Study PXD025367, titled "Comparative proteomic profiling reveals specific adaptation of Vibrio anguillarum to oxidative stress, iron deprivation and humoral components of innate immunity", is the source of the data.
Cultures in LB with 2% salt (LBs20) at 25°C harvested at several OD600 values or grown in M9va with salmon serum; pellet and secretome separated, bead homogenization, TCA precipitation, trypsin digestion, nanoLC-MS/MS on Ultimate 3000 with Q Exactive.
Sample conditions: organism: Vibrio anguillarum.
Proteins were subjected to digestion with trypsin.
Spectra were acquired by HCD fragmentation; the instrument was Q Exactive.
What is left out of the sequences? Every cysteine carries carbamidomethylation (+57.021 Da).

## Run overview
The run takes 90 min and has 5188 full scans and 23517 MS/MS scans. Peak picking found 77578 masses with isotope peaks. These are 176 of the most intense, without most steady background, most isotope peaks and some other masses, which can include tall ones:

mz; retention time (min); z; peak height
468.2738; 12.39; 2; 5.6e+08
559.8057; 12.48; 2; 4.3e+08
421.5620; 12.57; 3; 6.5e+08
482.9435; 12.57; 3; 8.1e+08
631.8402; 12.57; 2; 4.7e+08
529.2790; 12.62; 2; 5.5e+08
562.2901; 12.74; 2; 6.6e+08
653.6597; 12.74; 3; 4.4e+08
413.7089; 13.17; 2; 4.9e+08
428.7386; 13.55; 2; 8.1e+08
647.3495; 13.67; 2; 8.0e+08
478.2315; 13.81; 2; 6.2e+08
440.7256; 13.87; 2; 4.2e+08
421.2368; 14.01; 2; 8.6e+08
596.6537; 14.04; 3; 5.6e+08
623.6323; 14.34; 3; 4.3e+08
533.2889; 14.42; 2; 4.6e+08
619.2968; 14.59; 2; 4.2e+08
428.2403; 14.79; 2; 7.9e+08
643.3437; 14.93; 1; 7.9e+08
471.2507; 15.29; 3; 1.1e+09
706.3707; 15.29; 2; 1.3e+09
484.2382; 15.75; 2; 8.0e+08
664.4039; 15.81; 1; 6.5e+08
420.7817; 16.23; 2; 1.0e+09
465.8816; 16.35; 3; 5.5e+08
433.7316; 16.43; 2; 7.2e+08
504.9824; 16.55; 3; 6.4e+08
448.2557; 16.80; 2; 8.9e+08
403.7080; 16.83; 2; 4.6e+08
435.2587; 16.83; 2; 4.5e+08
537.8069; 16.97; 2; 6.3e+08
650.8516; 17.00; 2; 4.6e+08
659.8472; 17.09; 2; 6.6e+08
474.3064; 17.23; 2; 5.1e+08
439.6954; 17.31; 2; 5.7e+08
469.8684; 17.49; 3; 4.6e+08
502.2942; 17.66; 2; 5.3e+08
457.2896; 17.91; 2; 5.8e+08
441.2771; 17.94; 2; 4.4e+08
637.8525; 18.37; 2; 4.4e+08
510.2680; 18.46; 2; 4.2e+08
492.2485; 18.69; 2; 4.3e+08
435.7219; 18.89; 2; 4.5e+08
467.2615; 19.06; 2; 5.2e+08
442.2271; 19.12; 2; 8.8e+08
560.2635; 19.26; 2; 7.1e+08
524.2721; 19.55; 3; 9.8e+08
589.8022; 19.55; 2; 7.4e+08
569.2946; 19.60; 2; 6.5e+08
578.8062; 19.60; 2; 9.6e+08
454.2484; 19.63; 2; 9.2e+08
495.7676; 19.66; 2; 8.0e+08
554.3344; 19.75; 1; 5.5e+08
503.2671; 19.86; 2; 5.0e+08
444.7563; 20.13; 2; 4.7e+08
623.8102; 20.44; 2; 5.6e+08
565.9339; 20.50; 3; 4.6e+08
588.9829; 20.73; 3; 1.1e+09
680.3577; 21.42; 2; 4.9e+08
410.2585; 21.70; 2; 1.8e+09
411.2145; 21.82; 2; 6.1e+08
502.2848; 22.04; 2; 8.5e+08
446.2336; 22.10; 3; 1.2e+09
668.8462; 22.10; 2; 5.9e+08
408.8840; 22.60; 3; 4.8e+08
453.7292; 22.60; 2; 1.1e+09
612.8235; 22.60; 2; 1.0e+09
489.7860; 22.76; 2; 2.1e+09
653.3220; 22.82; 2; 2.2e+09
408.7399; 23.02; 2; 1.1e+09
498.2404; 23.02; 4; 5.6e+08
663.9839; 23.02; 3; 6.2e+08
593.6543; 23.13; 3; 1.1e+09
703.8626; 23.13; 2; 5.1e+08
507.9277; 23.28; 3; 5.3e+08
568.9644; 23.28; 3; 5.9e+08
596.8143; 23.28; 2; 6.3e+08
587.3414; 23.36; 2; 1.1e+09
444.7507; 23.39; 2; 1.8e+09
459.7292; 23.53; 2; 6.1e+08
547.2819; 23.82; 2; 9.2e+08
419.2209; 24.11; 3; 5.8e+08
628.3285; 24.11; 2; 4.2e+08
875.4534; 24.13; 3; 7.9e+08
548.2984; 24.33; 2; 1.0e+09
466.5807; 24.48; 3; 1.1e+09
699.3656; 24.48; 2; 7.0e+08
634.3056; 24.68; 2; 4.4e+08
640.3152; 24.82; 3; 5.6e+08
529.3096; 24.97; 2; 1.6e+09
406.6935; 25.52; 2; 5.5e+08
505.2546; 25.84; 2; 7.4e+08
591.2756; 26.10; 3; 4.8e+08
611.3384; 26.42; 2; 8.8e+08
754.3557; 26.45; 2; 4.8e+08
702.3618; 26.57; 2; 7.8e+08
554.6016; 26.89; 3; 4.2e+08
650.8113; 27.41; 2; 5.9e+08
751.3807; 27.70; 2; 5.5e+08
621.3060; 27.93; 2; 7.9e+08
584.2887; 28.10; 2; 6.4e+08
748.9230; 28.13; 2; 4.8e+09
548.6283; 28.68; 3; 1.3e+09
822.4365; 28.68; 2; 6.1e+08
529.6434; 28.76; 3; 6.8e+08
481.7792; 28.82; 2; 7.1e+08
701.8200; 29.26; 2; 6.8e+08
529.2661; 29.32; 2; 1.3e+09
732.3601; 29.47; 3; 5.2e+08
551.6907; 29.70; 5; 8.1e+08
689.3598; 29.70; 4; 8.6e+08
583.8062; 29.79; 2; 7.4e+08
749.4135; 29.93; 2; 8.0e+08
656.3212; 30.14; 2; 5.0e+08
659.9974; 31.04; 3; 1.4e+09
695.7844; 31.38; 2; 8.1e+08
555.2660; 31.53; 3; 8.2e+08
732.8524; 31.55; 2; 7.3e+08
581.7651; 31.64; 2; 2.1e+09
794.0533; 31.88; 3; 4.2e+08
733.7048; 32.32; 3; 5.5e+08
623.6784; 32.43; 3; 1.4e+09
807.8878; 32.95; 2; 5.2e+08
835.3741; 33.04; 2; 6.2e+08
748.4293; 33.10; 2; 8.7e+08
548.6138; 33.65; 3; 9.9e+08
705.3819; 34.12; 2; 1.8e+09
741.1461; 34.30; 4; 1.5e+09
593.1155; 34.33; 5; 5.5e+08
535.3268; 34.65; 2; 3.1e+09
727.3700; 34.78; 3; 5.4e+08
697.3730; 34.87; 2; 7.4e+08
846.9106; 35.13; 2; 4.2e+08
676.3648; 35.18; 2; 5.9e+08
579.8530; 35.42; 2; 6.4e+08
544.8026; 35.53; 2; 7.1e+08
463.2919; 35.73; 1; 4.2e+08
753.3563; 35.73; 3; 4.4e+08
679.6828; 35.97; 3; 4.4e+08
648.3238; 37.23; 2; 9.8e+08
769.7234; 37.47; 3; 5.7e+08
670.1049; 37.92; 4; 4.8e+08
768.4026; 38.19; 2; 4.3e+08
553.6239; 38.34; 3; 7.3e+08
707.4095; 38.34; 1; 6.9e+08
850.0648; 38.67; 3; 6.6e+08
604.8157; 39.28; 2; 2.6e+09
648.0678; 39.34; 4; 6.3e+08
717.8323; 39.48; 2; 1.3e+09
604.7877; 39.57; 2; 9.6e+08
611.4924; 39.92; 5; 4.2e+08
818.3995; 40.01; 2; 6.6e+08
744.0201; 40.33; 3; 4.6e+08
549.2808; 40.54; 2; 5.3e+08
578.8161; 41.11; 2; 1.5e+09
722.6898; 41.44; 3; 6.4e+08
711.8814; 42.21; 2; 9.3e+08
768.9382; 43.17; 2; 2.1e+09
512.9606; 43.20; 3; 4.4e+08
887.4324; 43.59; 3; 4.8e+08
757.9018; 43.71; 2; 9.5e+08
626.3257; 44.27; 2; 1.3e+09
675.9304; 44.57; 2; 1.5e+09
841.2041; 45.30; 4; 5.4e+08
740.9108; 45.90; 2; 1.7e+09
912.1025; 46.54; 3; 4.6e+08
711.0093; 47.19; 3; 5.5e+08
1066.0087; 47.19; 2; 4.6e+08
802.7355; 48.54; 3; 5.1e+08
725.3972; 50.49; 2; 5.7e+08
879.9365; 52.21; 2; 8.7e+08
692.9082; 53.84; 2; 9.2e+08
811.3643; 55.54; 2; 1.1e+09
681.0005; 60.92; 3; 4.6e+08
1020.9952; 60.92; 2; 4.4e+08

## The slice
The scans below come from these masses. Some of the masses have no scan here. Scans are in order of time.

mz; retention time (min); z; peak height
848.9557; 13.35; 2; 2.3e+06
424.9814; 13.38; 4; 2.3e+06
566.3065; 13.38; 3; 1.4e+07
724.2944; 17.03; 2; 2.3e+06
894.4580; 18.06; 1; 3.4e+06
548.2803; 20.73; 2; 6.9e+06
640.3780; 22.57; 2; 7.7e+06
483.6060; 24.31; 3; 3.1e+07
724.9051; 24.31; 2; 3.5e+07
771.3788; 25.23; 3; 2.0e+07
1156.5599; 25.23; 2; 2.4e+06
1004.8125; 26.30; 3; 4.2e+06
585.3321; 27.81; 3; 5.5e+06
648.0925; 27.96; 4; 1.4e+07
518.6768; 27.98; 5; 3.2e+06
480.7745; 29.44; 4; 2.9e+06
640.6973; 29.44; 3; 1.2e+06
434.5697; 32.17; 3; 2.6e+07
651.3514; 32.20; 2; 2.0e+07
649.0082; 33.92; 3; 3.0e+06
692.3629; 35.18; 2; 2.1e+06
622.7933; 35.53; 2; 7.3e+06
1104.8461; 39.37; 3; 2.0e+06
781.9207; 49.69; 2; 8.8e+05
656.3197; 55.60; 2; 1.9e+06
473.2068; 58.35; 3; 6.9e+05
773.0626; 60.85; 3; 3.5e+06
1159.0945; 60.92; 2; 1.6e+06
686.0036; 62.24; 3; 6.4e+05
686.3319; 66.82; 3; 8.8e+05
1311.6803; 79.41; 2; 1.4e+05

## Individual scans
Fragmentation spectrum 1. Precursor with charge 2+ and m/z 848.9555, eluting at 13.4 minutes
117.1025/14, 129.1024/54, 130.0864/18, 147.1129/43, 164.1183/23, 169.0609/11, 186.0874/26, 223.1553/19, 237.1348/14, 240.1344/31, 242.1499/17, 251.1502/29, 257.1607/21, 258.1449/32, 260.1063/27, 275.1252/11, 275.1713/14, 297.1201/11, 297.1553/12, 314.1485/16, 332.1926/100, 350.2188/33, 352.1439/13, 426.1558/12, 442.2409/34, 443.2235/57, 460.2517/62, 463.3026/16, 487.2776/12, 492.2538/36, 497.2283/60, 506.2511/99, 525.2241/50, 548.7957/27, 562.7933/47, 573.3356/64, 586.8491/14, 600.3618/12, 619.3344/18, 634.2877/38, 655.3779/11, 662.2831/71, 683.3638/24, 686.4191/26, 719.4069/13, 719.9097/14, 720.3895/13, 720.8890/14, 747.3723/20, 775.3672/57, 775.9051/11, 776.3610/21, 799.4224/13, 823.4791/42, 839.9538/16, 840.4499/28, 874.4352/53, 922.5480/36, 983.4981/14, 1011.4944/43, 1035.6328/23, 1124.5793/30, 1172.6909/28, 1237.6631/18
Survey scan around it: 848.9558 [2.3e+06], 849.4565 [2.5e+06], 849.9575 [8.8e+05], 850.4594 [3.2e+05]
Annotation: 129.1024: y1-H2O; 130.0864: y1-NH3; 147.1129: y1; 186.0874: internal QG; 223.1553: internal HI-CO; 237.1348: internal VH; 242.1499: internal IQ; 251.1502: internal HI; 257.1607: y2-H2O; 258.1449: y2-NH3; 260.1063: b2; 275.1252: internal HH; 275.1713: y2; 314.1485: internal QGQ; 332.1926: y3; 350.2188: internal HIV; 426.1558: internal CAGH; 442.2409: y4-H2O; 443.2235: y4-NH3; 460.2517: y4; 463.3026: internal IVHI; 487.2776: internal HHIV; 497.2283: a5; 506.2511: b9^2+; 525.2241: b5; 562.7933: b10^2+; 573.3356: y5; 586.8491: y10^2+; 619.3344: b11^2+; 634.2877: a6; 655.3779: y11^2+; 662.2831: b6; 683.3638: b12^2+; 686.4191: y6; 719.4069: y13^2+; 719.9097: y13^2+ isotope; 747.3723: a7; 775.3672: b7; 775.9051: b14^2+; 799.4224: y14^2+; 823.4791: y7; 839.9538: prec-H2O^2+; 840.4499: prec-NH3^2+; 874.4352: b8; 922.5480: y8; 983.4981: a9; 1011.4944: b9; 1035.6328: y9; 1124.5793: b10; 1172.6909: y10; 1237.6631: b11
Sequences that fit:
1. VCAGHHIVHIIQGQK - 0.99

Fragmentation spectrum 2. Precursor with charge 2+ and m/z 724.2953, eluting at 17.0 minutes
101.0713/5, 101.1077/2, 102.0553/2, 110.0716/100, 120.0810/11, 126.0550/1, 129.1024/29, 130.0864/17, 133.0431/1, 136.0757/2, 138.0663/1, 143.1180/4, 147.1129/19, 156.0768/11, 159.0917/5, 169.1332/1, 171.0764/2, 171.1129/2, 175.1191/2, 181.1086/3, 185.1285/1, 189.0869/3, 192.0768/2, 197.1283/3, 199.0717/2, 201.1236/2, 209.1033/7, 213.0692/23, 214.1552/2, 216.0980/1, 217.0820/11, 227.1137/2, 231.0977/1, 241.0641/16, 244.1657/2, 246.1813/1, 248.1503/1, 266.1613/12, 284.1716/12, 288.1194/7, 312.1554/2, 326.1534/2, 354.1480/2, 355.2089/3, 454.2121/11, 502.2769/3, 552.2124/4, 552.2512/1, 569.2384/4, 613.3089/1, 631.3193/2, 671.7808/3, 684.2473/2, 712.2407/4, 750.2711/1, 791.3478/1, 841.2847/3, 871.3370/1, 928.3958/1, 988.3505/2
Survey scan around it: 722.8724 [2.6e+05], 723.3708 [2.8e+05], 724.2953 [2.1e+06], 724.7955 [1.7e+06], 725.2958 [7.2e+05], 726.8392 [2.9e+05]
Annotation: -
Sequences that fit: none found

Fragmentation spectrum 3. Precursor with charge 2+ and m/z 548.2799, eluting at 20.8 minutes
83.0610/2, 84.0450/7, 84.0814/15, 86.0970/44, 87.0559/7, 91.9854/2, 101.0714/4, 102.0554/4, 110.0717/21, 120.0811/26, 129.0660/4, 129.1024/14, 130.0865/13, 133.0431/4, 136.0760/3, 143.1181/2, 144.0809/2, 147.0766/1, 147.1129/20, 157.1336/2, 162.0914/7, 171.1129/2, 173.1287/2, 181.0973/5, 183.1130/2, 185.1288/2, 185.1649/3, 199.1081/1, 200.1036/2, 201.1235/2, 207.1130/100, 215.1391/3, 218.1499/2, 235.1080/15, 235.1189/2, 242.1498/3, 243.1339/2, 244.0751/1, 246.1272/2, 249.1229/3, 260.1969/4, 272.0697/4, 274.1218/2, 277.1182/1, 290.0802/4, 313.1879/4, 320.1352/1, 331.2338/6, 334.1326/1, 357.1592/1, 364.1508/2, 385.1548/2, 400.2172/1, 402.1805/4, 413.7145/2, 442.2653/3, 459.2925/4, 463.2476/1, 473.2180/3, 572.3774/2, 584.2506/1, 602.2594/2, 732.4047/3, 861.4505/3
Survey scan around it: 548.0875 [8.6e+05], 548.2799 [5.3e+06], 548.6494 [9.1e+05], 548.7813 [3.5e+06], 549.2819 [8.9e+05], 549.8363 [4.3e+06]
Annotation: 84.0450: imm. E-H2O; 84.0814: imm. K-NH3; 86.0970: imm. L/I; 101.0714: imm. Q; 102.0554: imm. E; 120.0811: imm. F; 129.1024: y1-H2O; 130.0865: y1-NH3; 133.0431: imm. C(cam); 147.1129: y1; 157.1336: internal AI-CO; 185.1288: internal AI; 200.1036: internal QA; 207.1130: a2; 235.1080: b2; 242.1498: internal IQ; 246.1272: internal CI-CO; 249.1229: internal FE-CO; 260.1969: y2; 272.0697: internal EC-H2O; 274.1218: internal CI; 277.1182: internal FE; 290.0802: internal EC; 313.1879: internal IQA; 331.2338: y3; 364.1508: b3; 402.1805: internal CIQ; 442.2653: y4-NH3; 459.2925: y4; 473.2180: internal CIQA; 572.3774: y5; 732.4047: y6; 861.4505: y7
Sequences that fit:
1. SFECIQAIK - 0.99

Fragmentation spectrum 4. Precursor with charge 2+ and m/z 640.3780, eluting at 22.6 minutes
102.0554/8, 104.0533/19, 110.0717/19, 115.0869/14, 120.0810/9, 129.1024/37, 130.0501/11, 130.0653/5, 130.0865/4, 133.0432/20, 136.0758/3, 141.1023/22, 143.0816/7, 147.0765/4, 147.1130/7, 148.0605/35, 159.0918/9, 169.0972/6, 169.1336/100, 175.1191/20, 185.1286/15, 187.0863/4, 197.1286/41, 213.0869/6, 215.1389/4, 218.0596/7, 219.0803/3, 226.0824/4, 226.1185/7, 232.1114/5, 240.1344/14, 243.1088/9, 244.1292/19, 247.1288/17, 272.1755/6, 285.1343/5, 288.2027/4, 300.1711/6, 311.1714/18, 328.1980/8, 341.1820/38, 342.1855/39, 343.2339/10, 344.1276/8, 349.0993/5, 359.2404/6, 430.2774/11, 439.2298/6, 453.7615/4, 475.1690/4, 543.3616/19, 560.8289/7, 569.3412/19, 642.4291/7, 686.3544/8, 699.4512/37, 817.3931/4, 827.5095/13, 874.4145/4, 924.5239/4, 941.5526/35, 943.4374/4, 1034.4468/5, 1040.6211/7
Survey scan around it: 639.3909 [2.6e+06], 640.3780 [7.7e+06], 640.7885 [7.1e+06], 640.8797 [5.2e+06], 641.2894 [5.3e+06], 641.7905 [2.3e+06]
Annotation: 115.0869: a2; 143.0816: b2; 175.1191: y1; 240.1344: b3; 288.2027: y2; 311.1714: internal PVN; 359.2404: y3; 430.2774: y4; 439.2298: internal PVNQ; 543.3616: y5; 560.8289: y11-NH3^2+; 569.3412: y11^2+; 642.4291: y6; 699.4512: y7; 827.5095: y8; 924.5239: y9-NH3; 941.5526: y9; 1040.6211: y10
Sequences that fit:
1. AAPVNQGVIAAIR - 0.99
Looks chimeric with: KITPDMMGCVE, 2+, precursor 640.79. Ions: 148.0605: y1; 247.1288: y2; 343.2339: b3; 686.3544: b6; 817.3931: b7; 874.4145: b8; 1034.4468: b9

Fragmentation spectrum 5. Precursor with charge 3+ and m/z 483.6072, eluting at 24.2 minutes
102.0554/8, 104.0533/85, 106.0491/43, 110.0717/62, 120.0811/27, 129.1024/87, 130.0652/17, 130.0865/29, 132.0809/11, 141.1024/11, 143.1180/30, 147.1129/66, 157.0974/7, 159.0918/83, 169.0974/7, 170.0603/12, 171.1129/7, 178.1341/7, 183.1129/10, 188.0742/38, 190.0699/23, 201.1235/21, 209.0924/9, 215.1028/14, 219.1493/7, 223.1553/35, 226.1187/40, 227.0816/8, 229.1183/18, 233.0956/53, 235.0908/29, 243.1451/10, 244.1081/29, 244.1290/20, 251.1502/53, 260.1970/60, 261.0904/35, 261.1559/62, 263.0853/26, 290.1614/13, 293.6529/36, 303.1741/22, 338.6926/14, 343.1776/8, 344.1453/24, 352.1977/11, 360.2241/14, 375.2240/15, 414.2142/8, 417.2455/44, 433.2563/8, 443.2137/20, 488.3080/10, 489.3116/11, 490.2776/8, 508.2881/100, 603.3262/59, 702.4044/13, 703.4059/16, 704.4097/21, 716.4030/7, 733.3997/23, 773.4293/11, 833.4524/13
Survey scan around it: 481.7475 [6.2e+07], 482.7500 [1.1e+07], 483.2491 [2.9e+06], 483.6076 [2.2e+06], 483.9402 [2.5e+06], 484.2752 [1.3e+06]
Annotation: 110.0717: imm. H; 129.1024: y1-H2O; 130.0865: y1-NH3; 141.1024: internal PA-CO; 143.1180: internal GI-CO; 147.1129: y1; 157.0974: internal VG; 159.0918: imm. W; 169.0974: internal PA; 171.1129: internal GI; 183.1129: internal TV-H2O; 201.1235: internal TV; 223.1553: a2; 226.1187: internal GPA; 243.1451: y2-H2O; 244.1081: internal WG; 244.1290: y2-NH3; 251.1502: b2; 261.1559: y2; 293.6529: y5-NH3^2+; 303.1741: b6^2+; 338.6926: b7^2+; 343.1776: internal WGV; 352.1977: b3; 360.2241: y3; 414.2142: internal GIWG; 417.2455: y4; 433.2563: b4-H2O; 490.2776: b5-H2O; 508.2881: b5; 603.3262: y5; 716.4030: y6; 733.3997: b8; 773.4293: y7
Sequences that fit:
1. HITVGPAGIWGVNK - 0.99

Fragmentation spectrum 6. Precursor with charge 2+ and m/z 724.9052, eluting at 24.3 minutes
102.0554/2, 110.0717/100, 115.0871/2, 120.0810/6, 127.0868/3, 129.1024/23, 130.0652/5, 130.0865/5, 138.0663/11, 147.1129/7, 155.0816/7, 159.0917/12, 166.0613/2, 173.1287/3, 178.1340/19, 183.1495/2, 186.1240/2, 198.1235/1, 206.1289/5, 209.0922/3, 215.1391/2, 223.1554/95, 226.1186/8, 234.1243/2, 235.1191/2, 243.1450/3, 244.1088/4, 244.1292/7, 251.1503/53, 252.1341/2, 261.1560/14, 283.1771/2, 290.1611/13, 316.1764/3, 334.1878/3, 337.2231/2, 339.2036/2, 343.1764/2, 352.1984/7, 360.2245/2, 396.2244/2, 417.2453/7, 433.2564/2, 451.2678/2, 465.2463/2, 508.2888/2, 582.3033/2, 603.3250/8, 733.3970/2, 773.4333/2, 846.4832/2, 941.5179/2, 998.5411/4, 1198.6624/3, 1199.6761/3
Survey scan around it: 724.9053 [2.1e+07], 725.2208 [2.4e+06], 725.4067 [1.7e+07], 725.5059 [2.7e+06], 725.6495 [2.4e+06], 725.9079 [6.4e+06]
Same neutral mass as scan 5, in a different charge state and at about the same time. Shared peaks include that scan's b5, b8, y1, y2, y3, y4, y5 and y7.
Annotation: 110.0717: imm. H; 127.0868: internal GP-CO; 129.1024: y1-H2O; 130.0865: y1-NH3; 147.1129: y1; 155.0816: internal GP; 159.0917: imm. W; 215.1391: internal IT; 223.1554: a2; 226.1186: internal GPA; 243.1450: y2-H2O; 244.1088: internal WG; 244.1292: y2-NH3; 251.1503: b2; 261.1560: y2; 334.1878: b3-H2O; 339.2036: internal PAGI; 343.1764: internal WGV; 352.1984: b3; 360.2245: y3; 417.2453: y4; 433.2564: b4-H2O; 451.2678: b4; 508.2888: b5; 582.3033: internal PAGIWG; 603.3250: y5; 733.3970: b8; 773.4333: y7; 846.4832: b9; 941.5179: y9; 998.5411: y10; 1198.6624: y12; 1199.6761: y12 isotope
Sequences that fit:
1. HITVGPAGIWGVNK - 0.99

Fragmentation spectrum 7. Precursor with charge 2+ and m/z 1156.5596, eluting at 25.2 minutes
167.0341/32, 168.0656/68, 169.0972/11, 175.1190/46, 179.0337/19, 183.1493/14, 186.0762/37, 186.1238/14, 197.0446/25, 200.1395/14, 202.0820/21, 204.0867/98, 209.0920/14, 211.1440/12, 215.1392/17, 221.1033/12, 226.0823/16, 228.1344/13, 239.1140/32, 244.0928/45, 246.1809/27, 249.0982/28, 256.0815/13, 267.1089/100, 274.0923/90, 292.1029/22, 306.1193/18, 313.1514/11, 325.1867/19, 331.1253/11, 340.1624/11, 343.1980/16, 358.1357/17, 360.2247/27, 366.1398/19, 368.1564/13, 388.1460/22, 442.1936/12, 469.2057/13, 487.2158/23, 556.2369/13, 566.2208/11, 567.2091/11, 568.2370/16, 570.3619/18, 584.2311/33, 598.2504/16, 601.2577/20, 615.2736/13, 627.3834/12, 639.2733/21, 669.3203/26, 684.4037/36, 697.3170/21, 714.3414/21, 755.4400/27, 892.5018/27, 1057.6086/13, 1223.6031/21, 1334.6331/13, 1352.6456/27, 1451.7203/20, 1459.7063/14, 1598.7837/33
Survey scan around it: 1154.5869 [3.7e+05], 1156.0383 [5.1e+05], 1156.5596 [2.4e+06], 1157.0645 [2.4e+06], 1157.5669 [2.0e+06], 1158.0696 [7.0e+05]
Annotation: 246.1809: y2; 325.1867: internal PLN; 331.1253: internal SNE; 340.1624: b4-H2O; 343.1980: y3-NH3; 358.1357: internal NEN; 360.2247: y3; 388.1460: internal GSNE; 469.2057: b5-H2O; 487.2158: b5; 570.3619: y5; 584.2311: b6-NH3; 601.2577: b6; 627.3834: y6; 684.4037: y7; 697.3170: b7-NH3; 714.3414: b7; 755.4400: y8; 892.5018: y9; 1223.6031: y12; 1334.6331: y13-H2O; 1352.6456: y13; 1451.7203: y14; 1598.7837: y15
Sequences that fit:
1. VGSNENIFVESQ[Deamidated]DHAGGPLNVK - 0.95

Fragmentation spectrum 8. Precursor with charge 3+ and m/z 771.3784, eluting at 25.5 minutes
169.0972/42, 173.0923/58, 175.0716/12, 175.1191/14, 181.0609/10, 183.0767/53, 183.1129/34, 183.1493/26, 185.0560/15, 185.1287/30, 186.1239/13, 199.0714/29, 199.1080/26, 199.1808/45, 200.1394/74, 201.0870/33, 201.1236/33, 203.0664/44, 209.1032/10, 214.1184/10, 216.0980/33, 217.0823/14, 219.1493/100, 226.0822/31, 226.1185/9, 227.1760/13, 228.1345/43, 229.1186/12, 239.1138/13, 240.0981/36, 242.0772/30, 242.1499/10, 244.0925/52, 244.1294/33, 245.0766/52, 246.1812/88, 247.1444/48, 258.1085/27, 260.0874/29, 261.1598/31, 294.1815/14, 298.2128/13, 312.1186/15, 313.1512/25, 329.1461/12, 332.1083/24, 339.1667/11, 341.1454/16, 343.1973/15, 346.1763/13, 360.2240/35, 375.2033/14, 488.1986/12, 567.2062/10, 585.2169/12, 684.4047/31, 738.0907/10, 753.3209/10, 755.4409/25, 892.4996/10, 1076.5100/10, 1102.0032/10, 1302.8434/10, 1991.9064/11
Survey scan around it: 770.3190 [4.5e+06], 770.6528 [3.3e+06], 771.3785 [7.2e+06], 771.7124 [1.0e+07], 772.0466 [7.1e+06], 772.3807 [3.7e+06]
The same neutral mass as scan 7, at another charge and at about the same time. A modification may sit on another residue here, which would move the fragments between the two sites. Shared peaks include that scan's y2, y3, y7, y8 and y9.
Annotation: 226.1185: b3-H2O; 244.1294: b3; 246.1812: y2; 341.1454: b4-H2O; 343.1973: y3-NH3; 360.2240: y3; 488.1986: b5; 585.2169: b6-NH3; 684.4047: y7; 755.4409: y8; 892.4996: y9
Sequences that fit:
1. VGSN[Deamidated]ENIFVESQDHAGGPLNVK - 0.80
2. another sequence or form - 0.20

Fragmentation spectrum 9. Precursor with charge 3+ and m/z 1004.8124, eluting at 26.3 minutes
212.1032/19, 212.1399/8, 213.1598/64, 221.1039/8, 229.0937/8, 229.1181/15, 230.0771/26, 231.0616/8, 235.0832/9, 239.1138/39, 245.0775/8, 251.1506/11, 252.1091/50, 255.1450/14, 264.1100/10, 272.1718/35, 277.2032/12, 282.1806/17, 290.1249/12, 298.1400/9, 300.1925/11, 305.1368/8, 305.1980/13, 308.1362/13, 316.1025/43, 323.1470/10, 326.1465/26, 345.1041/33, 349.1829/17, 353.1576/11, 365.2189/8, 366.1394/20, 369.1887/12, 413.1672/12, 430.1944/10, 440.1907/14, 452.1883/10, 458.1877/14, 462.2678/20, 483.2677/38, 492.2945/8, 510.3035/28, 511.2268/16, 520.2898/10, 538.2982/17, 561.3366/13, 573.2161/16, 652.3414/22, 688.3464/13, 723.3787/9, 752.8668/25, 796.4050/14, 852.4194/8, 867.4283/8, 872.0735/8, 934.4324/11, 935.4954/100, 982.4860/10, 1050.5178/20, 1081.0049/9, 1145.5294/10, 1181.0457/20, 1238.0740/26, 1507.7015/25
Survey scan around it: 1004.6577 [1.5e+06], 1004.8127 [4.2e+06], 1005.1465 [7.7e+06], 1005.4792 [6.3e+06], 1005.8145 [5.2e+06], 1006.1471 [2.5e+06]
Annotation: 213.1598: b2; 255.1450: y2-NH3; 272.1718: y2; 282.1806: b3-H2O; 300.1925: b3; 308.1362: internal STH-H2O; 323.1470: internal HNA; 326.1465: internal STH; 353.1576: internal THN; 369.1887: y3-NH3; 440.1907: internal STHN; 452.1883: internal HNAE; 483.2677: y4; 510.3035: a5; 520.2898: b5-H2O; 538.2982: b5; 652.3414: b6; 688.3464: y11^2+; 723.3787: b7; 752.8668: y12^2+; 796.4050: y7-NH3; 852.4194: b8; 934.4324: b17-H2O^2+; 982.4860: y8-NH3; 1081.0049: y18^2+; 1145.5294: y19^2+; 1181.0457: y20^2+; 1238.0740: y21^2+
Sequences that fit:
1. LVSTHNAEENNALDEFTQWSSRPNPR - 0.90

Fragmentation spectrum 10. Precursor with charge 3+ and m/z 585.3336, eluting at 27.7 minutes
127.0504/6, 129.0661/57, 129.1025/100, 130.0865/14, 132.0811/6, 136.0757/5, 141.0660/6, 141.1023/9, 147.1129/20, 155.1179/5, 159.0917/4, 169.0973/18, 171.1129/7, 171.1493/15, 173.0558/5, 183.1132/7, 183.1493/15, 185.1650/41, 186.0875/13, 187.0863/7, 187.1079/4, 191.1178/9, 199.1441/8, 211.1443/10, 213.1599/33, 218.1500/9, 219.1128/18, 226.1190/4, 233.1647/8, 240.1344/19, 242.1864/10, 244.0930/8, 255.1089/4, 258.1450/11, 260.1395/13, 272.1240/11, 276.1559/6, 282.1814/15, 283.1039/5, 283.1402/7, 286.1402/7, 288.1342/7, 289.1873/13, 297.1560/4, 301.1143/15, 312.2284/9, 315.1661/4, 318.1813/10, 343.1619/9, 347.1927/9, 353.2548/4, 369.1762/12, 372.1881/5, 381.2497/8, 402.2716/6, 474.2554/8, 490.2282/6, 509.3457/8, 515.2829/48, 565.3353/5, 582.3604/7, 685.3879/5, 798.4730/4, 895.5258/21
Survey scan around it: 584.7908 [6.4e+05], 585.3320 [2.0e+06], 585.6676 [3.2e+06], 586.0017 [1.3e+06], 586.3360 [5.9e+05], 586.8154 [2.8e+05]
Annotation: 129.0661: b2; 129.1025: y1-H2O; 130.0865: y1-NH3; 147.1129: y1; 186.0875: b3; 240.1344: internal PAA; 244.0930: internal AGD; 258.1450: y5^2+; 272.1240: internal GDV; 276.1559: y2; 282.1814: internal PLA; 283.1039: b4-H2O; 286.1402: internal DVA; 301.1143: b4; 318.1813: internal VAF; 343.1619: internal AGDV; 347.1927: y3; 369.1762: internal PAAE; 381.2497: internal PLAV; 515.2829: y5; 685.3879: y7; 798.4730: y8; 895.5258: y9
Sequences that fit:
1. GAGDVAFIKPLAVPAAEK - 0.99

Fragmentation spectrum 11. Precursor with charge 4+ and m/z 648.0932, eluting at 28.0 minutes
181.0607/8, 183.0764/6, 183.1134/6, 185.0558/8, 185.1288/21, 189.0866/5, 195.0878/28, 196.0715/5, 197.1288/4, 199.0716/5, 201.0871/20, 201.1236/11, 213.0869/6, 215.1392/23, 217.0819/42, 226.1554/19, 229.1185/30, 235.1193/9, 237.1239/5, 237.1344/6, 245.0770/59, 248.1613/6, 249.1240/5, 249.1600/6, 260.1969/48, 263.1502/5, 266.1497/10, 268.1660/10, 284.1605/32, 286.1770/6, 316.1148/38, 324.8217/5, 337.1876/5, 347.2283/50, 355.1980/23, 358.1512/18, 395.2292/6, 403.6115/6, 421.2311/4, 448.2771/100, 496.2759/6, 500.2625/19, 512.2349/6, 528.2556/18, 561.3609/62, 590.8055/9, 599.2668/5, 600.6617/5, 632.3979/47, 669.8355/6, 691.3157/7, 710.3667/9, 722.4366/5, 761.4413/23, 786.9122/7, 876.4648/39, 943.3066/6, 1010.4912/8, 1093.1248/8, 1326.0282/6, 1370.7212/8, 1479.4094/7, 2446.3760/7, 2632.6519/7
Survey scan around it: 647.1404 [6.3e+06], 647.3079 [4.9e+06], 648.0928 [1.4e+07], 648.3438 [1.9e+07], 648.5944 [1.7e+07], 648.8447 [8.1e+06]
Annotation: 183.0764: internal EA-H2O; 183.1134: internal SI-H2O; 185.1288: internal AI; 189.0866: internal TS; 195.0878: internal GH; 197.1288: internal IT-H2O; 201.0871: internal EA; 201.1236: internal SI; 215.1392: internal IT; 217.0819: internal DE-CO; 229.1185: internal LD; 235.1193: internal PH; 237.1344: internal HV; 245.0770: internal DE; 260.1969: y2; 268.1660: internal AIT-H2O; 286.1770: internal AIT; 316.1148: internal DEA; 347.2283: y3; 358.1512: internal YGH; 448.2771: y4; 500.2625: a5; 528.2556: b5; 561.3609: y5; 590.8055: b10^2+; 600.6617: y16^3+; 632.3979: y6; 691.3157: b6; 710.3667: b13-H2O^2+; 761.4413: y7; 876.4648: y8
Sequences that fit:
1. GLYGHYVRPHVGTYLDEAITSIK - 0.99

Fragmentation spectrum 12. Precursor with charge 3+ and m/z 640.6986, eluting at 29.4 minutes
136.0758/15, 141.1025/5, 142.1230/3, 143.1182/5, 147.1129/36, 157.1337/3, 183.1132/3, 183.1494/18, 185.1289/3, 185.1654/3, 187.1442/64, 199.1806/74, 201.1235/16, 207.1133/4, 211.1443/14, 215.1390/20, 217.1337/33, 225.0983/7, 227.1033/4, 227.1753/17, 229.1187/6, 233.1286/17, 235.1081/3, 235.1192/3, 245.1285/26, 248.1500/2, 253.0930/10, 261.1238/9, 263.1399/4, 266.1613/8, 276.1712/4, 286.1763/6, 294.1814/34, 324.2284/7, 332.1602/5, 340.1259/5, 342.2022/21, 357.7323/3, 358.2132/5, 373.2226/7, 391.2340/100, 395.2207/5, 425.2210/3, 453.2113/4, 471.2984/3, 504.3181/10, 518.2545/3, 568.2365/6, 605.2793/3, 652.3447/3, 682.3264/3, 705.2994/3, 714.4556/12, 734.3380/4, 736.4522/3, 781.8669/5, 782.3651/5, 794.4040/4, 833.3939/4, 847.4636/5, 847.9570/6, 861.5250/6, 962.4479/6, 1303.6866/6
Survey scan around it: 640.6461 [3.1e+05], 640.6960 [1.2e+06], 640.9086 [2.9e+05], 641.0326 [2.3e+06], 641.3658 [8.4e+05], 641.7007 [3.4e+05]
Annotation: 147.1129: y1; 183.1132: internal IS-H2O; 183.1494: internal PI-CO; 199.1806: a2; 201.1235: internal IS; 211.1443: internal PI; 217.1337: internal FP-CO; 225.0983: internal SH; 227.1753: b2; 229.1187: internal LD; 245.1285: internal FP; 253.0930: internal HD; 266.1613: internal HK; 276.1712: y2-H2O; 294.1814: y2; 324.2284: internal PII; 340.1259: internal SHD; 342.2022: b3; 357.7323: y6^2+; 358.2132: internal FPI; 373.2226: y3-H2O; 391.2340: y3; 453.2113: internal DISH; 471.2984: internal FPII; 504.3181: y4; 652.3447: b11^2+; 714.4556: y6; 794.4040: b7; 847.4636: y14^2+; 861.5250: y7; 1303.6866: b11
Sequences that fit:
1. LLDISHDHKFPIIPFK - 0.99

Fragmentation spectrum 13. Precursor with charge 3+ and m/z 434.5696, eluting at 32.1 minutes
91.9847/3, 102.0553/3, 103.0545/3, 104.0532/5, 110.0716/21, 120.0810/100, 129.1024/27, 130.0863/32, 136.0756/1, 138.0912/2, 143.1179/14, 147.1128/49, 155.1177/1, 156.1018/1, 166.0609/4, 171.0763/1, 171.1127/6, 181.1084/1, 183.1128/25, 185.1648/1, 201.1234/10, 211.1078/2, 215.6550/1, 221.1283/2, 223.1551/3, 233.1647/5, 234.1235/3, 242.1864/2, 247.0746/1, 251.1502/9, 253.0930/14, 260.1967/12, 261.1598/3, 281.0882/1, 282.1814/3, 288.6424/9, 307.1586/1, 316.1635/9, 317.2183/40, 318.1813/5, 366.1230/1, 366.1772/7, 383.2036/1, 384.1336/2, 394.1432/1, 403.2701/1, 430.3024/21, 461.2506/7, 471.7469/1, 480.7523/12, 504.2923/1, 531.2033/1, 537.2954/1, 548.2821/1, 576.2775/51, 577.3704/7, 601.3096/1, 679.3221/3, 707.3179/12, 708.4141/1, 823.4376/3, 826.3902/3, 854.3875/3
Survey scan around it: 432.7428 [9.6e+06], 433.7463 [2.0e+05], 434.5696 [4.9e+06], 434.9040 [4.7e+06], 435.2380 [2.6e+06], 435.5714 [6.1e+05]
Annotation: 102.0553: a1; 104.0532: imm. M; 110.0716: imm. H; 120.0810: imm. F; 129.1024: y1-H2O; 130.0863: y1-NH3; 143.1179: internal LG-CO; 147.1128: y1; 171.1127: internal LG; 201.1234: a2; 211.1078: b2-H2O; 215.6550: y4^2+; 223.1551: internal LH-CO; 233.1647: internal FL-CO; 242.1864: y2-H2O; 247.0746: internal DM; 251.1502: internal LH; 253.0930: internal HD; 260.1967: y2; 261.1598: internal FL; 288.6424: b5-H2O^2+; 317.2183: y3; 318.1813: internal FLG; 366.1772: internal LHD; 384.1336: internal HDM; 394.1432: internal DMF; 430.3024: y4; 461.2506: b4-H2O; 471.7469: y8-H2O^2+; 480.7523: y8^2+; 531.2033: internal HDMF; 537.2954: y9^2+; 576.2775: b5-H2O; 577.3704: y5; 707.3179: b6-H2O; 708.4141: y6; 823.4376: y7; 854.3875: b7-H2O
Sequences that fit:
1. EVLHDMFLGLK - 0.99

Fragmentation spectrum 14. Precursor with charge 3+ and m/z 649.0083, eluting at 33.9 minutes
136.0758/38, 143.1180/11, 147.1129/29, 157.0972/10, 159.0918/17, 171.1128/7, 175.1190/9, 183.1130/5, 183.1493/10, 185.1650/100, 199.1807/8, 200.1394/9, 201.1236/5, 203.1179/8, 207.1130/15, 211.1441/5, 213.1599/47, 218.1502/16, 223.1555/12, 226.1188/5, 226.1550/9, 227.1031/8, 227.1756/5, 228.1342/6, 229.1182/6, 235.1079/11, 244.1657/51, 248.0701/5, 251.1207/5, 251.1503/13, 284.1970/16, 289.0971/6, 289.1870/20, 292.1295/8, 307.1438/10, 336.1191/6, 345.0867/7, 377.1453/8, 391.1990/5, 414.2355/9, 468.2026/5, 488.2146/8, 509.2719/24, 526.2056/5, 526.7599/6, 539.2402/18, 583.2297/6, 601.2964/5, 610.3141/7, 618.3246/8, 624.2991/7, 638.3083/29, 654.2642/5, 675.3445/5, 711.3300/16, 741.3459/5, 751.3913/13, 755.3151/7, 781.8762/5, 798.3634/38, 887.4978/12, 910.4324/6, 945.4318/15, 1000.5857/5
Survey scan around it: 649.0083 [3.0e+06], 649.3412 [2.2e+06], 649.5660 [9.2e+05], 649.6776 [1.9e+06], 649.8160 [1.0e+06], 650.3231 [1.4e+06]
Annotation: 136.0758: imm. Y; 143.1180: internal VA-CO; 147.1129: y1; 171.1128: internal VA; 185.1650: a2; 200.1394: y2-H2O; 201.1236: y2-NH3; 207.1130: internal FS-CO; 213.1599: b2; 218.1502: y2; 228.1342: internal NL; 235.1079: internal FS; 284.1970: b3; 289.1870: y3; 292.1295: internal GYA; 336.1191: internal DGY; 377.1453: internal DFN; 391.1990: internal KDF; 414.2355: internal AVKD; 509.2719: y5; 624.2991: y6; 711.3300: y7; 781.8762: y14^2+; 798.3634: y8; 887.4978: b8; 945.4318: y9; 1000.5857: b9
Sequences that fit:
1. LVAVKDFNLFSSDGYAAK - 0.99

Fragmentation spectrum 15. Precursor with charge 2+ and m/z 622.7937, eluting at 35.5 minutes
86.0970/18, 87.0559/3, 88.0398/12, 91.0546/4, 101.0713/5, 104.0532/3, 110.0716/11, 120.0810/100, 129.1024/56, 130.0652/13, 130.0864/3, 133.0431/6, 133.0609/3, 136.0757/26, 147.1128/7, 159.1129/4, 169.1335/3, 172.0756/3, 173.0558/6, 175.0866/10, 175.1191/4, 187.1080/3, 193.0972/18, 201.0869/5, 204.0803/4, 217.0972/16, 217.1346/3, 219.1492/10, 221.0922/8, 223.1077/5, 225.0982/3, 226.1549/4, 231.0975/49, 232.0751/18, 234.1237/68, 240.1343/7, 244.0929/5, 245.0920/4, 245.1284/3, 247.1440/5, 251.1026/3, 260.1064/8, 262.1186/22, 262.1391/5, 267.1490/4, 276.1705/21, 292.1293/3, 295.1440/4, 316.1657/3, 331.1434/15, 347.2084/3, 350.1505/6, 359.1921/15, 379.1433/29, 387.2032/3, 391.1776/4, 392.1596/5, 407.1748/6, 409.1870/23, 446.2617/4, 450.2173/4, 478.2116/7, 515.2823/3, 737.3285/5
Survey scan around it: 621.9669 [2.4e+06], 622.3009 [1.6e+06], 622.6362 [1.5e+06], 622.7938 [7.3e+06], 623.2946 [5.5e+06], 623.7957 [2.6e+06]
Annotation: 87.0559: a1; 88.0398: imm. D; 120.0810: imm. F; 133.0431: imm. C(cam); 231.0975: y2; 234.1237: a2; 245.0920: b2-NH3; 262.1186: b2; 331.1434: internal VCA; 347.2084: internal AFK; 359.1921: y3; 379.1433: internal CAF; 391.1776: b3-H2O; 392.1596: b3-NH3; 407.1748: internal FVC; 409.1870: b3; 478.2116: internal FVCA; 737.3285: y6
Sequences that fit:
1. NFFVCAFKPD - 0.98

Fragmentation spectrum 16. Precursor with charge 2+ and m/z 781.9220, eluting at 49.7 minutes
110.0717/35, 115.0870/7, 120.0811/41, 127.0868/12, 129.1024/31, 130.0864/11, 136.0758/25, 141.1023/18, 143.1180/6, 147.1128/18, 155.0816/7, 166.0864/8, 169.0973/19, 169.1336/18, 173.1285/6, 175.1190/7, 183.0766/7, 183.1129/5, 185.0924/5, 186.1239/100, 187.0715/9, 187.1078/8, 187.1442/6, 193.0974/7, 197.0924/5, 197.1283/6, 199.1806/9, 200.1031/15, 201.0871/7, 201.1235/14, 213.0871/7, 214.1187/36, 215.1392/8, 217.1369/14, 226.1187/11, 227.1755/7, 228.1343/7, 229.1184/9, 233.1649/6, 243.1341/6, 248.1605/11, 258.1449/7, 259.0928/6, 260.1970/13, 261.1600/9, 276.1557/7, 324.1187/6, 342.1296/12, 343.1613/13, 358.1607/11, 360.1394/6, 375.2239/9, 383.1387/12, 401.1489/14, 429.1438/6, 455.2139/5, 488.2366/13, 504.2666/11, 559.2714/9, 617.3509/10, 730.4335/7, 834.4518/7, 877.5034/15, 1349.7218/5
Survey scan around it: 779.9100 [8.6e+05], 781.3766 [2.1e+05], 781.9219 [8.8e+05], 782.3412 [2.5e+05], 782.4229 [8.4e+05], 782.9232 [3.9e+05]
Annotation: 120.0811: imm. F; 129.1024: y1-H2O; 130.0864: y1-NH3; 147.1128: y1; 186.1239: a2; 197.0924: b2-NH3; 214.1187: b2; 260.1970: y2; 342.1296: internal EET-H2O; 343.1613: b3; 358.1607: internal VEE; 360.1394: internal EET; 375.2239: y3; 504.2666: y4; 617.3509: y5; 730.4335: y6; 877.5034: y7; 1349.7218: y11
Sequences that fit:
1. NVEETIFIIEDLK - 0.99

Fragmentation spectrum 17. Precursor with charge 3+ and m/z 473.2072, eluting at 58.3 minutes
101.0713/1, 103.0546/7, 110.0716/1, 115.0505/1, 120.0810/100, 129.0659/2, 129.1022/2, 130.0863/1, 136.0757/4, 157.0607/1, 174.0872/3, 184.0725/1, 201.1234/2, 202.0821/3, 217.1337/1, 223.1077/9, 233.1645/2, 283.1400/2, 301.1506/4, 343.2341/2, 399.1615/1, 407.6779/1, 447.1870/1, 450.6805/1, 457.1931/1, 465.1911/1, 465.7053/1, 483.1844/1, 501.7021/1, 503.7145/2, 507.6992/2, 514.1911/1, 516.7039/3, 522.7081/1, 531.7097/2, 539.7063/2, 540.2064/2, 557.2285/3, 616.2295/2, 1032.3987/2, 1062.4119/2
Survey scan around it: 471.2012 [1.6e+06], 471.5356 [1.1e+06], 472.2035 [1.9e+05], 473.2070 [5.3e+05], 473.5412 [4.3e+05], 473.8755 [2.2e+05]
Annotation: -
Sequences that fit: none found

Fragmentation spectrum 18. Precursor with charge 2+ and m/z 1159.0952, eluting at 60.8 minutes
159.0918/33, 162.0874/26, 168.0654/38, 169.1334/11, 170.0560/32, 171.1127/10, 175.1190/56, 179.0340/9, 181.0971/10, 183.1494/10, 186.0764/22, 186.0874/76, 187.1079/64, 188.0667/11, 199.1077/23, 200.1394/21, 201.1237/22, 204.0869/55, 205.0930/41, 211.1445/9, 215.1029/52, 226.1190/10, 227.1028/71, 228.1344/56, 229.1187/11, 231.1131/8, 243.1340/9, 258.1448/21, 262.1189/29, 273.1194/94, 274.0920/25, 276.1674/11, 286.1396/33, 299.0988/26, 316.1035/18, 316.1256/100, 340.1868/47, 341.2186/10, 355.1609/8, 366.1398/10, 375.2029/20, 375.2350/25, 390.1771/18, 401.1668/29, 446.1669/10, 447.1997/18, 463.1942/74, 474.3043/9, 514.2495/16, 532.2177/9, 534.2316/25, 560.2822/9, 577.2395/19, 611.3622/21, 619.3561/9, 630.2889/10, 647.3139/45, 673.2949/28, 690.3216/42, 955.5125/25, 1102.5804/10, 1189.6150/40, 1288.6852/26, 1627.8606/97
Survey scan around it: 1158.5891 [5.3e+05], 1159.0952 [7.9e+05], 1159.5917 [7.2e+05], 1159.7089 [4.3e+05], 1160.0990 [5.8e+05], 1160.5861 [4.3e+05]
Annotation: 159.0918: imm. W; 170.0560: b2-H2O; 175.1190: y1; 188.0667: b2; 276.1674: y2; 299.0988: b3-NH3; 316.1256: b3; 340.1868: internal LPE; 375.2029: internal FNL; 375.2350: y3; 390.1771: internal QFN; 446.1669: b4-NH3; 447.1997: internal GQFN; 463.1942: b4; 474.3043: y4; 577.2395: b5; 611.3622: y5; 673.2949: b6-NH3; 690.3216: b6; 955.5125: y8; 1102.5804: y9; 1189.6150: y10; 1288.6852: y11; 1627.8606: y14
Sequences that fit:
1. [Carbamyl]-SGQFNLPEIVSFGTWHVVTR - 0.90

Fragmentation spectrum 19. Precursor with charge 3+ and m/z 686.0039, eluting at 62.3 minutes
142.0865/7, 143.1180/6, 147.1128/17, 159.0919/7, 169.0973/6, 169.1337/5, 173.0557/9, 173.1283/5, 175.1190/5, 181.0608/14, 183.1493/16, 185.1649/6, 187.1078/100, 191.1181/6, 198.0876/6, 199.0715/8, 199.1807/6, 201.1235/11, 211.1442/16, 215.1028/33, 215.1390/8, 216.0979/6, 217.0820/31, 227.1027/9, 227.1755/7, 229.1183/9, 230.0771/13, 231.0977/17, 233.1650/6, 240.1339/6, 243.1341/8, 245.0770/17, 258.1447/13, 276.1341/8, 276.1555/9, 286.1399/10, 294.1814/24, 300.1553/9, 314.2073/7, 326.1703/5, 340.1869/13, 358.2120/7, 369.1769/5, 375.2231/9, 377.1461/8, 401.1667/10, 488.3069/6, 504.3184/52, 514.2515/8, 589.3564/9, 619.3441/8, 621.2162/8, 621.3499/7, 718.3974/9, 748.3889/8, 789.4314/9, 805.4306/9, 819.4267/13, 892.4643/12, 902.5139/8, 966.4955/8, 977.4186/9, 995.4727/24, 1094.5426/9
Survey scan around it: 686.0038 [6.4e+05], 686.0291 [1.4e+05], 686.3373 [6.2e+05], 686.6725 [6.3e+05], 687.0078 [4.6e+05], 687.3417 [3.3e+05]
Annotation: 147.1128: y1; 217.0820: a2; 245.0770: b2; 294.1814: y2; 326.1703: internal DPL; 358.2120: internal PLF; 377.1461: internal DNF; 504.3184: y4; 619.3441: y5; 621.2162: b5; 718.3974: y12^2+; 748.3889: y6; 819.4267: y7; 966.4955: y8; 977.4186: b8
Sequences that fit:
1. DEDNFVKELFAEDPLFK - 0.99

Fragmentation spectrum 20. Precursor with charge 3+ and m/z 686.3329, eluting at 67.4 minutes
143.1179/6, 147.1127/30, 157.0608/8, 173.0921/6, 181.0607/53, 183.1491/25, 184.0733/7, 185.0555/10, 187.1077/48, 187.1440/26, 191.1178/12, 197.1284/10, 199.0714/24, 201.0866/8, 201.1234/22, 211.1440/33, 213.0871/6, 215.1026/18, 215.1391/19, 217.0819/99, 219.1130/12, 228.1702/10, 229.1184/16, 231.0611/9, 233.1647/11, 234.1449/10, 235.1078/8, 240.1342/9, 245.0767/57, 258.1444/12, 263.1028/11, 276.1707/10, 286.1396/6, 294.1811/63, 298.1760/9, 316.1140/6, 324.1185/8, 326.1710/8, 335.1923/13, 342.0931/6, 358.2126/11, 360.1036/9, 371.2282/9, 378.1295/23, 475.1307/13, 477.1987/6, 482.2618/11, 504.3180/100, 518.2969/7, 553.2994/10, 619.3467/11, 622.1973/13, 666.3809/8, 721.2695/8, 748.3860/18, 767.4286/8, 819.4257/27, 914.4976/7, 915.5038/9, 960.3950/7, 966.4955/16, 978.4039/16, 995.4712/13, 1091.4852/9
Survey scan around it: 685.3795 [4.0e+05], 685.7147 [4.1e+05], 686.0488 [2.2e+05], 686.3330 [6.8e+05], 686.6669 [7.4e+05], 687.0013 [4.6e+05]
Against scan 19, this peptide measures about 0.99 Da heavier. Shared peaks include scan 19's b2, y1, y2, y4, y5, y6, y7 and y8. Moved by the same mass: that scan's b5 to 622.1973, b8 to 978.4039.
Annotation: 147.1127: y1; 173.0921: internal AE-CO; 183.1491: internal PL-CO; 191.1178: internal FA-CO; 201.0866: internal AE; 211.1440: internal PL; 213.0871: internal DP; 217.0819: a2; 219.1130: internal FA; 228.1702: internal VK; 231.0611: internal DN[Deamidated]; 235.1078: internal N[Deamidated]F-CO; 240.1342: internal KE-H2O; 245.0767: b2; 258.1444: internal KE; 263.1028: internal N[Deamidated]F; 276.1707: y2-H2O; 294.1811: y2; 316.1140: internal AED; 326.1710: internal DPL; 342.0931: b3-H2O; 358.2126: internal PLF; 360.1036: b3; 371.2282: internal KEL; 378.1295: internal DN[Deamidated]F; 475.1307: b4; 477.1987: internal DN[Deamidated]FV; 504.3180: y4; 518.2969: internal KELF; 619.3467: y5; 622.1973: b5; 721.2695: b6; 748.3860: y6; 819.4257: y7; 960.3950: b8-H2O; 966.4955: y8; 978.4039: b8; 1091.4852: b9
Sequences that fit:
1. DEDN[Deamidated]FVKELFAEDPLFK - 0.99

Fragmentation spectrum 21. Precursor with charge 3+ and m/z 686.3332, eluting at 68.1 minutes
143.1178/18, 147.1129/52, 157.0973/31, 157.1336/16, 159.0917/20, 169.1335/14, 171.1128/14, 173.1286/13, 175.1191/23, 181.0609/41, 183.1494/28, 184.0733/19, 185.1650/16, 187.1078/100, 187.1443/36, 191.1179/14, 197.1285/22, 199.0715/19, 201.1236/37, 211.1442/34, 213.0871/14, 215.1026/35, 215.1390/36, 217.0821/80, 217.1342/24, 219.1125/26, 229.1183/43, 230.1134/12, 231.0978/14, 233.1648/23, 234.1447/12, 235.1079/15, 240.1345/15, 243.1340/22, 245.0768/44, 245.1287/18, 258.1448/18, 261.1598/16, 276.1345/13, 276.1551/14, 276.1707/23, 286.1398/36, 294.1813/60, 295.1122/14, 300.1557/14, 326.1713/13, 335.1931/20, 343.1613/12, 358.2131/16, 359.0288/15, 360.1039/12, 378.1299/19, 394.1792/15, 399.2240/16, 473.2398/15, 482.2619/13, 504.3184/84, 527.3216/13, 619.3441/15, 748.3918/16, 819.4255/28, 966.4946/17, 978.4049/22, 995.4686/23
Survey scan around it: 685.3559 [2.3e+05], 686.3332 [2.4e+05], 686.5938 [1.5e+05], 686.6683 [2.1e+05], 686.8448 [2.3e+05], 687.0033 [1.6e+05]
Same precursor as scan 20. Shared peaks include that scan's b8, y1, y2, y4, y5, y6, y7 and y8.
Annotation: 147.1129: y1; 217.0821: a2; 245.0768: b2; 276.1707: y2-H2O; 294.1813: y2; 326.1713: internal DPL; 358.2131: internal PLF; 360.1039: b3; 378.1299: internal DN[Deamidated]F; 473.2398: internal DPLF; 504.3184: y4; 619.3441: y5; 748.3918: y6; 819.4255: y7; 966.4946: y8; 978.4049: b8
Sequences that fit:
1. DEDN[Deamidated]FVKELFAEDPLFK - 0.90

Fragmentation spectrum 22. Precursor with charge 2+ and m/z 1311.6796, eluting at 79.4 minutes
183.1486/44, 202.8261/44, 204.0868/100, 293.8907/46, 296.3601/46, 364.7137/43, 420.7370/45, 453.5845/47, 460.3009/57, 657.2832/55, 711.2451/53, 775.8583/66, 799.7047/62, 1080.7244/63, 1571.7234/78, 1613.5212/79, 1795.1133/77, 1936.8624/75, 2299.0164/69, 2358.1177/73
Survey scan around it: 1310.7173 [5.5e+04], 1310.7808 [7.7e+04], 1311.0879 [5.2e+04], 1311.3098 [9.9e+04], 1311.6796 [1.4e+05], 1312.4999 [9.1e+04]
Annotation: -
Sequences that fit: no confident match

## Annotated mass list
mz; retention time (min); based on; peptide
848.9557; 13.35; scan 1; VCAGHHIVHIIQGQK
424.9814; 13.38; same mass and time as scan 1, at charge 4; VCAGHHIVHIIQGQK
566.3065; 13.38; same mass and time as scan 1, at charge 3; VCAGHHIVHIIQGQK
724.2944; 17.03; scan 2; no label
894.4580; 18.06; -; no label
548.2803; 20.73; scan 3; SFECIQAIK
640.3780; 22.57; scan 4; AAPVNQGVIAAIR
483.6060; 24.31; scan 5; HITVGPAGIWGVNK
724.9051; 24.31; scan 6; HITVGPAGIWGVNK
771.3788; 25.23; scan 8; VGSN[Deamidated]ENIFVESQDHAGGPLNVK (uncertain)
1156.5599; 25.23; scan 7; VGSNENIFVESQ[Deamidated]DHAGGPLNVK
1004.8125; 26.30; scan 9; LVSTHNAEENNALDEFTQWSSRPNPR
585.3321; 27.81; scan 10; GAGDVAFIKPLAVPAAEK
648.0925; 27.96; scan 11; GLYGHYVRPHVGTYLDEAITSIK
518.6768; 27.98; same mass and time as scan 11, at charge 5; GLYGHYVRPHVGTYLDEAITSIK
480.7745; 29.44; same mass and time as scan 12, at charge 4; LLDISHDHKFPIIPFK
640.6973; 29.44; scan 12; LLDISHDHKFPIIPFK
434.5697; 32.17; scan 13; EVLHDMFLGLK
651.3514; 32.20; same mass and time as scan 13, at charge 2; EVLHDMFLGLK
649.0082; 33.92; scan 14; LVAVKDFNLFSSDGYAAK
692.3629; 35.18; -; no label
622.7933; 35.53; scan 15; NFFVCAFKPD
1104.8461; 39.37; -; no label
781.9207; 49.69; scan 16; NVEETIFIIEDLK
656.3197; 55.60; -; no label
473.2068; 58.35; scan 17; no label
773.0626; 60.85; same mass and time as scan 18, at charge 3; [Carbamyl]-SGQFNLPEIVSFGTWHVVTR
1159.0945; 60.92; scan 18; [Carbamyl]-SGQFNLPEIVSFGTWHVVTR
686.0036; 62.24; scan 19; DEDNFVKELFAEDPLFK
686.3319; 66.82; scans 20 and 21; DEDN[Deamidated]FVKELFAEDPLFK
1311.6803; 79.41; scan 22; no label